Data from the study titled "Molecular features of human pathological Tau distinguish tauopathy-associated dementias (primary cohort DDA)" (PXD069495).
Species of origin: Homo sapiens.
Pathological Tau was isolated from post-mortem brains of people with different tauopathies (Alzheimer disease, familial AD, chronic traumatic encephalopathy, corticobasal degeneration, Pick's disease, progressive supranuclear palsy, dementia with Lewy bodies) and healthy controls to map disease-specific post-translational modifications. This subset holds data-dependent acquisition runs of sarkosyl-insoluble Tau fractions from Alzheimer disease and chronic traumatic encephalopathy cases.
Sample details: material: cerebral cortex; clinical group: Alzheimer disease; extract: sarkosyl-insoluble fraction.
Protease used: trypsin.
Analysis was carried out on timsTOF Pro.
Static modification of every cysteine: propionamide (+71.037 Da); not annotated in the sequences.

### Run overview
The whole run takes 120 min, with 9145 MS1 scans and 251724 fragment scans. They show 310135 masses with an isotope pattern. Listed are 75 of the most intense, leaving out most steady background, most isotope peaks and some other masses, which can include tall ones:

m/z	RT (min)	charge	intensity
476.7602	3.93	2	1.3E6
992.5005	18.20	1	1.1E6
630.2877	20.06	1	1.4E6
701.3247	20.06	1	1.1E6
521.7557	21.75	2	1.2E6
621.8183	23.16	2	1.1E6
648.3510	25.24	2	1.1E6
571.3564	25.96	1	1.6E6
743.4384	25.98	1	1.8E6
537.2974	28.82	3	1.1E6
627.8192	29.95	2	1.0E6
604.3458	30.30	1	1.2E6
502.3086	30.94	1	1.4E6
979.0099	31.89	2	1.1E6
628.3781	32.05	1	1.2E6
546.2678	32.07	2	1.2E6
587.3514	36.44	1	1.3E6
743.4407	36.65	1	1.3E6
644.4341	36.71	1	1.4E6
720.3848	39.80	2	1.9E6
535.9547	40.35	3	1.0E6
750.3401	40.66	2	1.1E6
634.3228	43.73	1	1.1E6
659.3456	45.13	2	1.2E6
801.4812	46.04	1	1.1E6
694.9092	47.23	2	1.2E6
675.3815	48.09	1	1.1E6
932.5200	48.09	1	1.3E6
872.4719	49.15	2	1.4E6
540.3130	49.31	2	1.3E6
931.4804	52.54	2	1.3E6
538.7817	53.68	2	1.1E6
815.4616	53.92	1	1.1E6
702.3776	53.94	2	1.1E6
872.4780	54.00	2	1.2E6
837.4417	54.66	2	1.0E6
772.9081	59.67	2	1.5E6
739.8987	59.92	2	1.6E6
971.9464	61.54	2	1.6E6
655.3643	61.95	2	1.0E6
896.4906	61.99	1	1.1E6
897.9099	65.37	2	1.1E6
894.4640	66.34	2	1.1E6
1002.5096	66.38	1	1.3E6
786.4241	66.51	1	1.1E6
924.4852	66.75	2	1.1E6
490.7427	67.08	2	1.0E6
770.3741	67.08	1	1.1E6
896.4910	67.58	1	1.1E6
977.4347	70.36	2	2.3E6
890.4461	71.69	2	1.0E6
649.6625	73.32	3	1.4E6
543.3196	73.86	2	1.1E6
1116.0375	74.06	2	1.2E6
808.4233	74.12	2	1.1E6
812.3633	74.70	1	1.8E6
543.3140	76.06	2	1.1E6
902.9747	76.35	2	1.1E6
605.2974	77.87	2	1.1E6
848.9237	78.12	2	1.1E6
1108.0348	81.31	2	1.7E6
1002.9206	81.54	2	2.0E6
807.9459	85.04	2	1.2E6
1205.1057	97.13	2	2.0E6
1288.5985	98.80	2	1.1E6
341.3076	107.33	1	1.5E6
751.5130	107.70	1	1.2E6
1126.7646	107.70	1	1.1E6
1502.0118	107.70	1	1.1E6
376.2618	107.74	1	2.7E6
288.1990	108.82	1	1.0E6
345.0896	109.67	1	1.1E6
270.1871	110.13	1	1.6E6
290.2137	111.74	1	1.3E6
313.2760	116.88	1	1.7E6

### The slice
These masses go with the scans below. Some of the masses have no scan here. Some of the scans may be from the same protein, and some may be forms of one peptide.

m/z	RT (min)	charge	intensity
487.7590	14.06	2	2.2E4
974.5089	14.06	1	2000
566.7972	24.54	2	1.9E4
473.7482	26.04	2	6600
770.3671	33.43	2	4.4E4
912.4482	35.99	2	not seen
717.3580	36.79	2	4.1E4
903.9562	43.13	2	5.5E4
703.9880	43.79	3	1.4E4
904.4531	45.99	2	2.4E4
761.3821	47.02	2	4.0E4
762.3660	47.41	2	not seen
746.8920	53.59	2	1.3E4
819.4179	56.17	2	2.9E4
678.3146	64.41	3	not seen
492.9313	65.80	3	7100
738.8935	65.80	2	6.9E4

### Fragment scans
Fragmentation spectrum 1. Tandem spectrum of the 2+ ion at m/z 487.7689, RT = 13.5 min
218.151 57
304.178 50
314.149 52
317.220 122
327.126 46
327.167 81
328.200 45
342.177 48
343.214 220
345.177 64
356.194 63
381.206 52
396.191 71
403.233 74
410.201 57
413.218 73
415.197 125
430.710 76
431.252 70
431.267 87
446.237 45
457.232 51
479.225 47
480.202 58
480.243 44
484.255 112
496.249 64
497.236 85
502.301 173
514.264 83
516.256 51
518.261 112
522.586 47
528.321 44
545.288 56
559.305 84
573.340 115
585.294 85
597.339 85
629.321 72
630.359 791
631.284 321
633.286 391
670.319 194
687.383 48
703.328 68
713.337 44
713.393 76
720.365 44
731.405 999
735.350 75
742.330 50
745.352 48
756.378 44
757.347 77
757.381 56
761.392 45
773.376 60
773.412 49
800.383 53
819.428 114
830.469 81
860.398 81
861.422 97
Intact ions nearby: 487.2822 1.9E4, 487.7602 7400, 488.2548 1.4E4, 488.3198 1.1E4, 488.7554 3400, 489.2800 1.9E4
Potential peptides:
* SGVTGAANVAK 0.99
Explained peaks: [(218.151, "y2"), (314.149, "GAAN internal"), (317.220, "y3"), (327.167, "b4-H2O"), (345.177, "b4"), (356.194, "AANV internal"), (431.267, "y4"), (502.301, "y5"), (573.340, "y6"), (630.359, "y7"), (713.393, "y8-H2O"), (731.405, "y8"), (757.381, "b9"), (830.469, "y9")]

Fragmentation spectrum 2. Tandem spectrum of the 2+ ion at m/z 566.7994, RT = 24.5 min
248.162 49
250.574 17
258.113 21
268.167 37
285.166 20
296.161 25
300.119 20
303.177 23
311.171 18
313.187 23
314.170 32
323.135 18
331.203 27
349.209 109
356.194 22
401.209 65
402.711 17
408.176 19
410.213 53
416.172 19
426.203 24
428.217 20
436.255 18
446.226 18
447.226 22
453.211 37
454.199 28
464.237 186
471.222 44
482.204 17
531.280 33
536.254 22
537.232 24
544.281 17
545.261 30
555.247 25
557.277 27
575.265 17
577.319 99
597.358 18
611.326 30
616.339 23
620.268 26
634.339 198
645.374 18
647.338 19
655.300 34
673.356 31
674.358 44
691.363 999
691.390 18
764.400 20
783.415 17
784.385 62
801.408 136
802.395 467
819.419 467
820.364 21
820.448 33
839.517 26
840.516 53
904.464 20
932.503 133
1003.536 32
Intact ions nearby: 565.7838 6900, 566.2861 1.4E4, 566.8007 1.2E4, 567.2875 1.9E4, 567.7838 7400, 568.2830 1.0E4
Potential peptides:
* EAIQGGLDTTK 0.99
Explained peaks: [(248.162, "y2"), (296.161, "b3-H2O"), (313.187, "AIQ internal"), (314.170, "b3"), (331.203, "y3-H2O"), (349.209, "y3"), (356.194, "IQGG internal"), (401.209, "y8-H2O 2+"), (410.213, "y8 2+"), (446.226, "y4-H2O"), (464.237, "y4"), (577.319, "y5"), (616.339, "y6-H2O"), (634.339, "y6"), (673.356, "y7-H2O"), (691.363, "y7"), (784.385, "b8"), (801.408, "y8-H2O"), (802.395, "y8-NH3"), (819.419, "y8"), (932.503, "y9"), (1003.536, "y10")]

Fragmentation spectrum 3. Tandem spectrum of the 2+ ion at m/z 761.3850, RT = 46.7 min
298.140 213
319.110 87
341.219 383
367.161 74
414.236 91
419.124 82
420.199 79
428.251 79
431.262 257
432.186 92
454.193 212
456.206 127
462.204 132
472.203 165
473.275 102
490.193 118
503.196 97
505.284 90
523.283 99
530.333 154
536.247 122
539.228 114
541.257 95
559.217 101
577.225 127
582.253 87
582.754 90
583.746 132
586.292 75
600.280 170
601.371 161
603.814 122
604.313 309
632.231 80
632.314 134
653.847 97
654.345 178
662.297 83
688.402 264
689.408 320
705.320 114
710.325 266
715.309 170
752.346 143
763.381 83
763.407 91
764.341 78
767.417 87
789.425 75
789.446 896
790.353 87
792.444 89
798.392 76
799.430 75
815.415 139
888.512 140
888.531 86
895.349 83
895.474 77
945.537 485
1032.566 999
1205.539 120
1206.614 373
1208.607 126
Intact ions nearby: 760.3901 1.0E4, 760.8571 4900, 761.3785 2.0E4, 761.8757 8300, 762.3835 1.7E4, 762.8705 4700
Potential peptides:
* DTVCSGVTSAVNVAK 0.99
Explained peaks: [(298.140, "b3-H2O"), (414.236, "y4-NH3"), (431.262, "y4"), (462.204, "a4"), (473.275, "y10 2+"), (490.193, "b4"), (530.333, "y5"), (559.217, "b5-H2O"), (577.225, "b5"), (601.371, "y6"), (603.814, "y12 2+"), (688.402, "y7"), (715.309, "b7-H2O"), (789.446, "y8"), (888.512, "y9"), (945.537, "y10"), (1032.566, "y11"), (1205.539, "b12"), (1206.614, "y12")]

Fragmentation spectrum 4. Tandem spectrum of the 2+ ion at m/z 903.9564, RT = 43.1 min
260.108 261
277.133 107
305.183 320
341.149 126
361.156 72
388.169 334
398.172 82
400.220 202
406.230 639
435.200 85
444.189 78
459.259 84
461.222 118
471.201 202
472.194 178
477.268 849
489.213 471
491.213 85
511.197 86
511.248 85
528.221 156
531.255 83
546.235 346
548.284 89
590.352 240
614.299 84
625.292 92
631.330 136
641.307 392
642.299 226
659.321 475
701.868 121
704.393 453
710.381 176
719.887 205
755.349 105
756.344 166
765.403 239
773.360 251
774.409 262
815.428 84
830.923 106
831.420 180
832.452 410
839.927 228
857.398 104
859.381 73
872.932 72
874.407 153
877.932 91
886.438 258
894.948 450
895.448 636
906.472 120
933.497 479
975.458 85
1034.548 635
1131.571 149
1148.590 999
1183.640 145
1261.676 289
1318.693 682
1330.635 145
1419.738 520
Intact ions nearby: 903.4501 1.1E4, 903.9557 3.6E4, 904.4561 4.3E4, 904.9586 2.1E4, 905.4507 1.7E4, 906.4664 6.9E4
Potential peptides:
* GAMQTGLNTTQNIATGTK 0.99
Explained peaks: [(260.108, "b3"), (305.183, "y3"), (361.156, "MQT internal"), (388.169, "b4"), (400.220, "QTGL internal"), (406.230, "y4"), (459.259, "y5-H2O"), (471.201, "b5-H2O"), (472.194, "b5-NH3"), (477.268, "y5"), (489.213, "b5"), (528.221, "b6-H2O"), (546.235, "b6"), (590.352, "y6"), (641.307, "b7-H2O"), (642.299, "b7-NH3"), (659.321, "b7"), (701.868, "y14-NH3 2+"), (704.393, "y7"), (710.381, "y14 2+"), (755.349, "b8-H2O"), (756.344, "b8-NH3"), (765.403, "y15-H2O 2+"), (773.360, "b8"), (774.409, "y15 2+"), (815.428, "y8-NH3"), (830.923, "y16-H2O 2+"), (831.420, "y16-NH3 2+"), (832.452, "y8"), (839.927, "y16 2+"), (874.407, "b9"), (894.948, "parent-H2O 2+"), (895.448, "parent-NH3 2+"), (933.497, "y9"), (975.458, "b10"), (1034.548, "y10"), (1131.571, "y11-NH3"), (1148.590, "y11"), (1261.676, "y12"), (1318.693, "y13"), (1330.635, "b13"), (1419.738, "y14")]

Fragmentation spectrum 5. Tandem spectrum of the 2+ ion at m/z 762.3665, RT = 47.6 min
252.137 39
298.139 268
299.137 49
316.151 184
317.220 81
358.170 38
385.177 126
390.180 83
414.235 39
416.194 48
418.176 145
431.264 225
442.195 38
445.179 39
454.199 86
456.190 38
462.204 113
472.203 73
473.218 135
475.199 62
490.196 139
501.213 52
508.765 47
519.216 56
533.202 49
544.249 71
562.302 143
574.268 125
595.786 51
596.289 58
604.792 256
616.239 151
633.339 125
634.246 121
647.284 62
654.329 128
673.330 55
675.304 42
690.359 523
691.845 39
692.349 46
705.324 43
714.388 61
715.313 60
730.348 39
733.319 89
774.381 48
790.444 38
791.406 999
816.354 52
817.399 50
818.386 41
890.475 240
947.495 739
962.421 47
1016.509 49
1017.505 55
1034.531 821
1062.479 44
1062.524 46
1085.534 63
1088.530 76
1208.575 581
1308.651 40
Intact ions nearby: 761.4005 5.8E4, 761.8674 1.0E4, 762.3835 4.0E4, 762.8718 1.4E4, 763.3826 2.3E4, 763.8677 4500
Potential peptides:
* DTVCSGVTGAMNVAK 0.99
Explained peaks: [(298.139, "b3-H2O"), (316.151, "b3"), (317.220, "y3"), (414.235, "y4-NH3"), (416.194, "AMNV internal"), (418.176, "VCSG internal"), (431.264, "y4"), (462.204, "a4"), (490.196, "b4"), (508.765, "y11-H2O 2+"), (562.302, "y5"), (595.786, "y12-H2O 2+"), (596.289, "y12-NH3 2+"), (604.792, "y12 2+"), (616.239, "b6-H2O"), (633.339, "y6"), (634.246, "b6"), (654.329, "y13 2+"), (673.330, "y7-NH3"), (690.359, "y7"), (705.324, "a7"), (715.313, "b7-H2O"), (733.319, "b7"), (774.381, "y8-NH3"), (791.406, "y8"), (816.354, "b8-H2O"), (890.475, "y9"), (947.495, "y10"), (962.421, "b10"), (1016.509, "y11-H2O"), (1017.505, "y11-NH3"), (1034.531, "y11"), (1208.575, "y12")]

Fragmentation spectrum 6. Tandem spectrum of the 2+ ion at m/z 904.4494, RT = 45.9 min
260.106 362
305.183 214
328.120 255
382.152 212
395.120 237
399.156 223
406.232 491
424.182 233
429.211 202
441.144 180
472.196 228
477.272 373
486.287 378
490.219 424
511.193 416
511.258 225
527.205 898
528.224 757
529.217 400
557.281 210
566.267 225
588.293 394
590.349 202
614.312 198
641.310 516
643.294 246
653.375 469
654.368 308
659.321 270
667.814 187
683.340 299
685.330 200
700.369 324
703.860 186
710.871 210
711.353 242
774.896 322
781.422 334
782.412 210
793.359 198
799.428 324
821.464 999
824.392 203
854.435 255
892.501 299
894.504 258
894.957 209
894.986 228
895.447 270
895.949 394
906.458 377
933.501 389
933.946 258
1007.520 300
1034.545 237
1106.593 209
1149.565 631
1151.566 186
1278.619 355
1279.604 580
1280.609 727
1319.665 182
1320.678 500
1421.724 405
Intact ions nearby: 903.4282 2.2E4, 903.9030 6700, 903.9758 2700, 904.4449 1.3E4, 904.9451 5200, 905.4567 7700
Relative to scan 4, this peptide measures about 0.99 Da heavier. Shared peaks include scan 4's b3, b7, y3, y4, y5, y6, y9 and y10. Moved by the same mass, divided by the ion's charge: that scan's y11 to 1149.565, y13 to 1319.665, y14 2+ to 710.871, y15 2+ to 774.896.
Potential peptides:
* GAMQTGLN[+0.9840]TTQNIATGTK 0.99
Explained peaks: [(260.106, "b3"), (305.183, "y3"), (406.232, "y4"), (477.272, "y5"), (528.224, "b6-H2O"), (529.217, "b6-NH3"), (590.349, "y6"), (641.310, "b7-H2O"), (659.321, "b7"), (710.871, "y14 2+"), (774.896, "y15 2+"), (895.447, "parent-H2O 2+"), (895.949, "parent-NH3 2+"), (933.501, "y9"), (1034.545, "y10"), (1149.565, "y11"), (1319.665, "y13")]

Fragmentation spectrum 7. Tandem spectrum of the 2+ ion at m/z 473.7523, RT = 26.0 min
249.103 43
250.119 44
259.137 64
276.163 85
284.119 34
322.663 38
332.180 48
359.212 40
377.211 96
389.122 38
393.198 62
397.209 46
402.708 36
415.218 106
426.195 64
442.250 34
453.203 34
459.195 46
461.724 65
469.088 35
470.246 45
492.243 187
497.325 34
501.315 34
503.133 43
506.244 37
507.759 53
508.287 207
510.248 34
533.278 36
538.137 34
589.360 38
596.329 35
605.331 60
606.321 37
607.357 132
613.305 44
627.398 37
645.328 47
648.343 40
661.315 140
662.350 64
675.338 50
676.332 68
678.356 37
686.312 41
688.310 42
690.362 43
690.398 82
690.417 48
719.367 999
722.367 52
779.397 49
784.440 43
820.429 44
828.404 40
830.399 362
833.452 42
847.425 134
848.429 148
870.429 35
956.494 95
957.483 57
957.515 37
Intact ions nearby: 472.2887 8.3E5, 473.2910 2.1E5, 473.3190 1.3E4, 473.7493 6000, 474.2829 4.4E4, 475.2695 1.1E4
Potential peptides:
* VQGGLDTTR 0.99
Explained peaks: [(259.137, "y2-NH3"), (276.163, "y2"), (377.211, "y3"), (415.218, "y8-H2O 2+"), (492.243, "y4"), (605.331, "y5"), (645.328, "y6-NH3"), (662.350, "y6"), (719.367, "y7"), (830.399, "y8-NH3"), (847.425, "y8")]

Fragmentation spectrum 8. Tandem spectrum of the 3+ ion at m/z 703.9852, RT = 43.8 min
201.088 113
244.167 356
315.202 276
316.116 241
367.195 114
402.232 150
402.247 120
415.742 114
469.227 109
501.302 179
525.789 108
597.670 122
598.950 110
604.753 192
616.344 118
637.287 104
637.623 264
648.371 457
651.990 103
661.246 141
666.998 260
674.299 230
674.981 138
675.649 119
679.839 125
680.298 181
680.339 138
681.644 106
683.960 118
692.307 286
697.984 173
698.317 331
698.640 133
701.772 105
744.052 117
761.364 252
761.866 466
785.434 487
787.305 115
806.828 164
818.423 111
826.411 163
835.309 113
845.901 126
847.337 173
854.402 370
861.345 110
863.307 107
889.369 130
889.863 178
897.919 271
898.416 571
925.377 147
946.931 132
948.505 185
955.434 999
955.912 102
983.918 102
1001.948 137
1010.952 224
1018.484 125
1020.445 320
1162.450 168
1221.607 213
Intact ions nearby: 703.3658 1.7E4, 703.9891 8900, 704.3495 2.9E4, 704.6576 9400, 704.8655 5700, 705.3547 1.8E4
Potential peptides:
* AEDSGEYHCVYHFVSAPK 0.99
Explained peaks: [(201.088, "b2"), (244.167, "y2"), (315.202, "y3"), (316.116, "b3"), (402.232, "y4"), (501.302, "y5"), (598.950, "y15 3+"), (637.287, "y16 3+"), (648.371, "y6"), (679.839, "y11 2+"), (680.339, "y11 2+ isotope"), (697.984, "parent-H2O 3+"), (698.317, "parent-NH3 3+"), (761.364, "y12 2+"), (785.434, "y7"), (845.901, "y14-NH3 2+"), (854.402, "y14 2+"), (889.369, "b15-H2O 2+"), (889.863, "b15-H2O 2+ isotope"), (897.919, "y15 2+"), (898.416, "y15 2+ isotope"), (946.931, "y16-NH3 2+"), (948.505, "y8"), (955.434, "y16 2+"), (1010.952, "y17-H2O 2+"), (1162.450, "b10"), (1221.607, "y10")]

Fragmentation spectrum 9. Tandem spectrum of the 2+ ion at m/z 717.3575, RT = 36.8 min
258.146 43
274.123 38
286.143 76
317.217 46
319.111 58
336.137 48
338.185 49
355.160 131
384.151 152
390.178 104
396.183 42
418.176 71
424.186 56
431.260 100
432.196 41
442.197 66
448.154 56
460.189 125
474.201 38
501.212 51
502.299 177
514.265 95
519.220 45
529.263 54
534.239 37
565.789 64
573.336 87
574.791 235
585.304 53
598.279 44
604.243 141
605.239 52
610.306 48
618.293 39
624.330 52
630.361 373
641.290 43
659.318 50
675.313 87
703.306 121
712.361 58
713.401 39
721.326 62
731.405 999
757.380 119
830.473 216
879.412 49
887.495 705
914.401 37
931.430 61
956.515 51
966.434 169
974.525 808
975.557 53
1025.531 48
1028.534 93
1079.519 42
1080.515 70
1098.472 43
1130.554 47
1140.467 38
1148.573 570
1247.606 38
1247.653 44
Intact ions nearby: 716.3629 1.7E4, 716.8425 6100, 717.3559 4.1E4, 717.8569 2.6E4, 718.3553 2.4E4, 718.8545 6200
Relative to scan 1, the neutral mass is about 459.18 Da heavier. Recurring here: that scan's y3, y4, y5, y6, y7, y8 and y9.
Potential peptides:
* DAVCSGVTGAANVAK 0.99
Explained peaks: [(258.146, "a3"), (274.123, "VC internal"), (286.143, "b3"), (317.217, "y3"), (418.176, "VCSG internal"), (431.260, "y4"), (460.189, "b4"), (502.299, "y5"), (565.789, "y12-H2O 2+"), (573.336, "y6"), (574.791, "y12 2+"), (604.243, "b6"), (624.330, "y13 2+"), (630.361, "y7"), (675.313, "a7"), (703.306, "b7"), (713.401, "y8-H2O"), (731.405, "y8"), (830.473, "y9"), (887.495, "y10"), (914.401, "b10-H2O"), (956.515, "y11-H2O"), (974.525, "y11"), (1130.554, "y12-H2O"), (1148.573, "y12"), (1247.653, "y13")]

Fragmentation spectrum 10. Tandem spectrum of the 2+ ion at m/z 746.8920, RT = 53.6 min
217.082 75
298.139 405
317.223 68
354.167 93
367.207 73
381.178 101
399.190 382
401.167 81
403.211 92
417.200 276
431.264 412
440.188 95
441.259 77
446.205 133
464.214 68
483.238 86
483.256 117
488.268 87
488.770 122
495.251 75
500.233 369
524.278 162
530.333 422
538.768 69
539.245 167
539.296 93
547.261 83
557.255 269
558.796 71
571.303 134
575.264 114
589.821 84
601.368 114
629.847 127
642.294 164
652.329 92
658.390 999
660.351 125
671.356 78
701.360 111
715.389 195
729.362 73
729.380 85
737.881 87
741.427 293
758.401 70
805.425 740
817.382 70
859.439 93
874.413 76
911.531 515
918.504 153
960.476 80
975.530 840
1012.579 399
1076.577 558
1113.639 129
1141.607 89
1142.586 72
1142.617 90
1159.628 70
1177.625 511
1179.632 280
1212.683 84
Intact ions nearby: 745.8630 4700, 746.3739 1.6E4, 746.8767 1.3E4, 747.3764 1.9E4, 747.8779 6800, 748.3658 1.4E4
Potential peptides:
* DTVTTGLM[+15.9949]GAVNVAK 0.99
Explained peaks: [(217.082, "b2"), (298.139, "b3-H2O"), (317.223, "y3"), (399.190, "b4-H2O"), (403.211, "y8 2+"), (417.200, "b4"), (431.264, "y4"), (488.268, "y10 2+"), (500.233, "b5-H2O"), (530.333, "y5"), (557.255, "b6-H2O"), (575.264, "b6"), (601.368, "y6"), (629.847, "y13-H2O 2+"), (658.390, "y7"), (737.881, "parent-H2O 2+"), (741.427, "y8-CH4SO"), (805.425, "y8"), (817.382, "b8-H2O"), (874.413, "b9-H2O"), (911.531, "y10-CH4SO"), (918.504, "y9"), (975.530, "y10"), (1012.579, "y11-CH4SO"), (1076.577, "y11"), (1159.628, "y12-H2O"), (1177.625, "y12")]

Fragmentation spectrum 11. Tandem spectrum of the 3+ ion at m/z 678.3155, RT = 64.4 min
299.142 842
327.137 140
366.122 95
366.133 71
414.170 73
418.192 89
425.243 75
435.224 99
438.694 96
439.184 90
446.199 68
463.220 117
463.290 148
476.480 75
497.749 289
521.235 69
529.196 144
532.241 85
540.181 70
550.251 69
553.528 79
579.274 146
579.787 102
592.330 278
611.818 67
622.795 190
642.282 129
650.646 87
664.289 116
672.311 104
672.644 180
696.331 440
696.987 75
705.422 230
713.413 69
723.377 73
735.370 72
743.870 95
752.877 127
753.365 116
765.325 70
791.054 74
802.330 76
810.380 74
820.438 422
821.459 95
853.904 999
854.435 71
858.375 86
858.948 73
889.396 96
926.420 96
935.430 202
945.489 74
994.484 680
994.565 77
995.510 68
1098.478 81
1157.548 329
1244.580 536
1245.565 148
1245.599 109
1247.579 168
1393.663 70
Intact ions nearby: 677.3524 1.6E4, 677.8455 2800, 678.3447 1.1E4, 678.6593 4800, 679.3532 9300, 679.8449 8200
Potential peptides:
* YYSDLFSYCDIESTKK 0.99
Explained peaks: [(299.142, "a2"), (327.137, "b2"), (366.133, "YSD internal"), (414.170, "b3"), (463.220, "SDLF internal"), (463.290, "y4"), (497.749, "y8 2+"), (529.196, "b4"), (540.181, "SYCD internal"), (579.274, "y9 2+"), (592.330, "y5"), (622.795, "y10 2+"), (642.282, "b5"), (672.311, "parent-H2O 3+"), (672.644, "parent-NH3 3+"), (696.331, "y11 2+"), (705.422, "y6"), (743.870, "y12-H2O 2+"), (752.877, "y12 2+"), (810.380, "y13 2+"), (820.438, "y7"), (853.904, "y14 2+"), (858.375, "b7-H2O"), (926.420, "y15-H2O 2+"), (935.430, "y15 2+"), (994.484, "y8"), (1157.548, "y9"), (1244.580, "y10")]

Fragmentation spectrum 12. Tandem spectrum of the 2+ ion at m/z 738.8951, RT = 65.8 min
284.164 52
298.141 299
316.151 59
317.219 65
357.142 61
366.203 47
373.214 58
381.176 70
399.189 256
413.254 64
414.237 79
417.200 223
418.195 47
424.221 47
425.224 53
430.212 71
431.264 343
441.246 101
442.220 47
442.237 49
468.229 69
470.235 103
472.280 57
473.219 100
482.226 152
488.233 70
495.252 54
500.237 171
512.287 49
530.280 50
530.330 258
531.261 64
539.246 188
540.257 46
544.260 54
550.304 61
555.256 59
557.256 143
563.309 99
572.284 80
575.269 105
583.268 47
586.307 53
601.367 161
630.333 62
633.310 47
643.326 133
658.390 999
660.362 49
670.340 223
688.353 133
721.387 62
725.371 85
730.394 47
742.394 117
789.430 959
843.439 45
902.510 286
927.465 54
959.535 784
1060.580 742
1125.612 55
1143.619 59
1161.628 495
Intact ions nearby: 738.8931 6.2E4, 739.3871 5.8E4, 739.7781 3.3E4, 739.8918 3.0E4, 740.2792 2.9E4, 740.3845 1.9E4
Against scan 10, this peptide measures about 15.99 Da lighter. Shared peaks include scan 10's b4, b6, y3, y4, y5, y6 and y7. Shifted by that mass: scan 10's y8 to 789.430, y9 to 902.510, y10 to 959.535, y11 to 1060.580, y12 to 1161.628.
Potential peptides:
* DTVTTGLMGAVNVAK 0.99
Explained peaks: [(298.141, "b3-H2O"), (316.151, "b3"), (317.219, "y3"), (399.189, "b4-H2O"), (413.254, "y4-H2O"), (414.237, "y4-NH3"), (417.200, "b4"), (431.264, "y4"), (500.237, "b5-H2O"), (530.330, "y5"), (557.256, "b6-H2O"), (575.269, "b6"), (601.367, "y6"), (658.390, "y7"), (660.362, "a7"), (670.340, "b7-H2O"), (688.353, "b7"), (789.430, "y8"), (902.510, "y9"), (959.535, "y10"), (1060.580, "y11"), (1143.619, "y12-H2O"), (1161.628, "y12")]

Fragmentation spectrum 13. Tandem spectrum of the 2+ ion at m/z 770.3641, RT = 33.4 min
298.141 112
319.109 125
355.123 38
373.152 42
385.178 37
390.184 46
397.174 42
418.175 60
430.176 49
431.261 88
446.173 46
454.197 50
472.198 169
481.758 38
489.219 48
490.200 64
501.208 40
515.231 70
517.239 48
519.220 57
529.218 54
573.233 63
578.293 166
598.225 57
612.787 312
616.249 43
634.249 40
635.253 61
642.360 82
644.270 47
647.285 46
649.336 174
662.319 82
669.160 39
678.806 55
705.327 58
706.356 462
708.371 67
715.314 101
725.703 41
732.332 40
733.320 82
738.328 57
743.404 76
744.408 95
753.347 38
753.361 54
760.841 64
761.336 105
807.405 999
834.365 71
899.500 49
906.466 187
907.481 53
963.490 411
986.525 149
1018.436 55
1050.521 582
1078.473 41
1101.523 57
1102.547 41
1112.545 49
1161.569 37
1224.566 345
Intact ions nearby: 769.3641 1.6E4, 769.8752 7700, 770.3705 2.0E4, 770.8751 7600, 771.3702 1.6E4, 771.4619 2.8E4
Relative to scan 5, the neutral mass is about 16.00 Da heavier. The peaks in common include that scan's b4, b6, b7 and y4. Moved by the same mass: that scan's y5 to 578.293, y6 to 649.336, y7 to 706.356, y8 to 807.405, y9 to 906.466.
Potential peptides:
* DTVCSGVTGAM[+15.9949]NVAK 0.99
Explained peaks: [(298.141, "b3-H2O"), (319.109, "CSG internal"), (418.175, "VCSG internal"), (431.261, "y4"), (490.200, "b4"), (578.293, "y5"), (612.787, "y12 2+"), (616.249, "b6-H2O"), (634.249, "b6"), (642.360, "y7-CH4SO"), (649.336, "y6"), (662.319, "y13 2+"), (705.327, "a7"), (706.356, "y7"), (715.314, "b7-H2O"), (733.320, "b7"), (743.404, "y8-CH4SO"), (807.405, "y8"), (834.365, "b8"), (906.466, "y9"), (963.490, "y10"), (986.525, "y11-CH4SO"), (1050.521, "y11"), (1224.566, "y12")]

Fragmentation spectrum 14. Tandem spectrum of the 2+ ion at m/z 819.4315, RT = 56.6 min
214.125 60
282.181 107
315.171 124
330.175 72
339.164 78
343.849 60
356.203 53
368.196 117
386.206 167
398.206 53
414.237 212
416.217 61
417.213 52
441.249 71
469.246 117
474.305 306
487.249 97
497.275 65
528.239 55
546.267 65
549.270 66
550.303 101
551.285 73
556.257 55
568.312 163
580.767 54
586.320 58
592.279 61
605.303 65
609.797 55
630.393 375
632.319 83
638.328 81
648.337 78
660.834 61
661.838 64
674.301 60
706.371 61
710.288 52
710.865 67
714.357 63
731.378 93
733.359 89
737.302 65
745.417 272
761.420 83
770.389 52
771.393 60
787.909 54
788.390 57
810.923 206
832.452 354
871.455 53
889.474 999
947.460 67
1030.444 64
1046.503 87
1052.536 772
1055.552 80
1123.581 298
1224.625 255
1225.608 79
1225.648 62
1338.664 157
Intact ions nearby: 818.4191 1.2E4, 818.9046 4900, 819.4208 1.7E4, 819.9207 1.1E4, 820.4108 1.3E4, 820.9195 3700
Potential peptides:
* VTVNTAYGSN[+0.9840]GVSVLR 0.99
Explained peaks: [(282.181, "b3-H2O"), (386.206, "VNTA internal"), (414.237, "b4"), (416.217, "TVNT internal"), (474.305, "y4"), (497.275, "b5-H2O"), (568.312, "b6-H2O"), (586.320, "b6"), (630.393, "y6"), (660.834, "y13-H2O 2+"), (731.378, "b7-H2O"), (745.417, "y7"), (788.390, "b8-H2O"), (810.923, "parent-NH3 2+"), (832.452, "y8"), (871.455, "y9-H2O"), (889.474, "y9"), (1052.536, "y10"), (1123.581, "y11"), (1224.625, "y12"), (1338.664, "y13")]

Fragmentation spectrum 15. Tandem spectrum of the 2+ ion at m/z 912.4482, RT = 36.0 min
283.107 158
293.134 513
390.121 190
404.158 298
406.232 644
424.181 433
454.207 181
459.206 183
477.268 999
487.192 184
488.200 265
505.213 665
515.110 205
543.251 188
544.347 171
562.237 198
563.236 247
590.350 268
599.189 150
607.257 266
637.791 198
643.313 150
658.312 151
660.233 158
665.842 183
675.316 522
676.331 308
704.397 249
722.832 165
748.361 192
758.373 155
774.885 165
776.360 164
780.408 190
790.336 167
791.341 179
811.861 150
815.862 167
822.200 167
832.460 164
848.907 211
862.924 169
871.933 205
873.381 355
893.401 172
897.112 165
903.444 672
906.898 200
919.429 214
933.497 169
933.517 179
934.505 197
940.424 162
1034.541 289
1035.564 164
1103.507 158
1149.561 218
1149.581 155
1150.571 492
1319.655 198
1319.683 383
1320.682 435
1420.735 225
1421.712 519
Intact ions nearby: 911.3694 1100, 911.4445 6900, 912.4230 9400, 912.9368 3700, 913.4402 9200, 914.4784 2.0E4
Compared with scan 6, this peptide measures about 16.00 Da heavier. Recurring here: scan 6's y4, y5, y6, y9, y10, y11, y13 and y15 2+. Shifted by that mass: that scan's b7 to 675.316.
Potential peptides:
* GAM[+15.9949]QTGLN[+0.9840]TTQNIATGTK 0.99
Explained peaks: [(404.158, "b4"), (406.232, "y4"), (477.268, "y5"), (487.192, "b5-H2O"), (505.213, "b5"), (562.237, "b6"), (590.350, "y6"), (675.316, "b7"), (704.397, "y7"), (774.885, "y15 2+"), (790.336, "b8"), (832.460, "y8"), (873.381, "b9-H2O"), (903.444, "parent-H2O 2+"), (933.497, "y9"), (934.505, "y9 isotope"), (1034.541, "y10"), (1149.581, "y11"), (1319.683, "y13"), (1320.682, "y13 isotope"), (1420.735, "y14")]

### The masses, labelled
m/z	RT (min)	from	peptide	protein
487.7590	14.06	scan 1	SGVTGAANVAK	PLIN4
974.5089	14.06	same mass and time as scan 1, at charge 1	SGVTGAANVAK	PLIN4
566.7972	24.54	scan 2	EAIQGGLDTTK	PLIN4
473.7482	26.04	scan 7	VQGGLDTTR	PLIN4
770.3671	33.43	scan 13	DTVCSGVTGAM[+15.9949]NVAK	PLIN4
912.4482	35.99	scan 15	GAM[+15.9949]QTGLN[+0.9840]TTQNIATGTK	PLIN4
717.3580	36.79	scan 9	DAVCSGVTGAANVAK	PLIN4
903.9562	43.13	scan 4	GAMQTGLNTTQNIATGTK	PLIN4
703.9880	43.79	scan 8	AEDSGEYHCVYHFVSAPK	NPTN
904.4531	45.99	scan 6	GAMQTGLN[+0.9840]TTQNIATGTK	PLIN4
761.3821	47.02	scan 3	DTVCSGVTSAVNVAK	PLIN4
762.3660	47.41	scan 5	DTVCSGVTGAMNVAK	PLIN4
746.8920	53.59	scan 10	DTVTTGLM[+15.9949]GAVNVAK	PLIN4
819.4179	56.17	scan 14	VTVNTAYGSN[+0.9840]GVSVLR	NPTN
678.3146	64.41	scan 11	YYSDLFSYCDIESTKK	REPS1
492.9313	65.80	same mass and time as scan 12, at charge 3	DTVTTGLMGAVNVAK	PLIN4
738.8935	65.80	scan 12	DTVTTGLMGAVNVAK	PLIN4

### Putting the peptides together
- Scans 1, 2, 3, 4, 5, 6, 7, 9, 10, 12, 13 and 15: 8 peptides of Perilipin-4 (PLIN4, Q96Q06). These scans cover residues 121-129, 269-283, 383-393, 416-433, 471-481, 533-547, 698-712 and 797-811 of its 1371 residues.
- Scans 8 and 14: 2 peptides of Neuroplastin (NPTN, Q9Y639). These scans cover residues 87-102 and 210-227 of its 398 residues.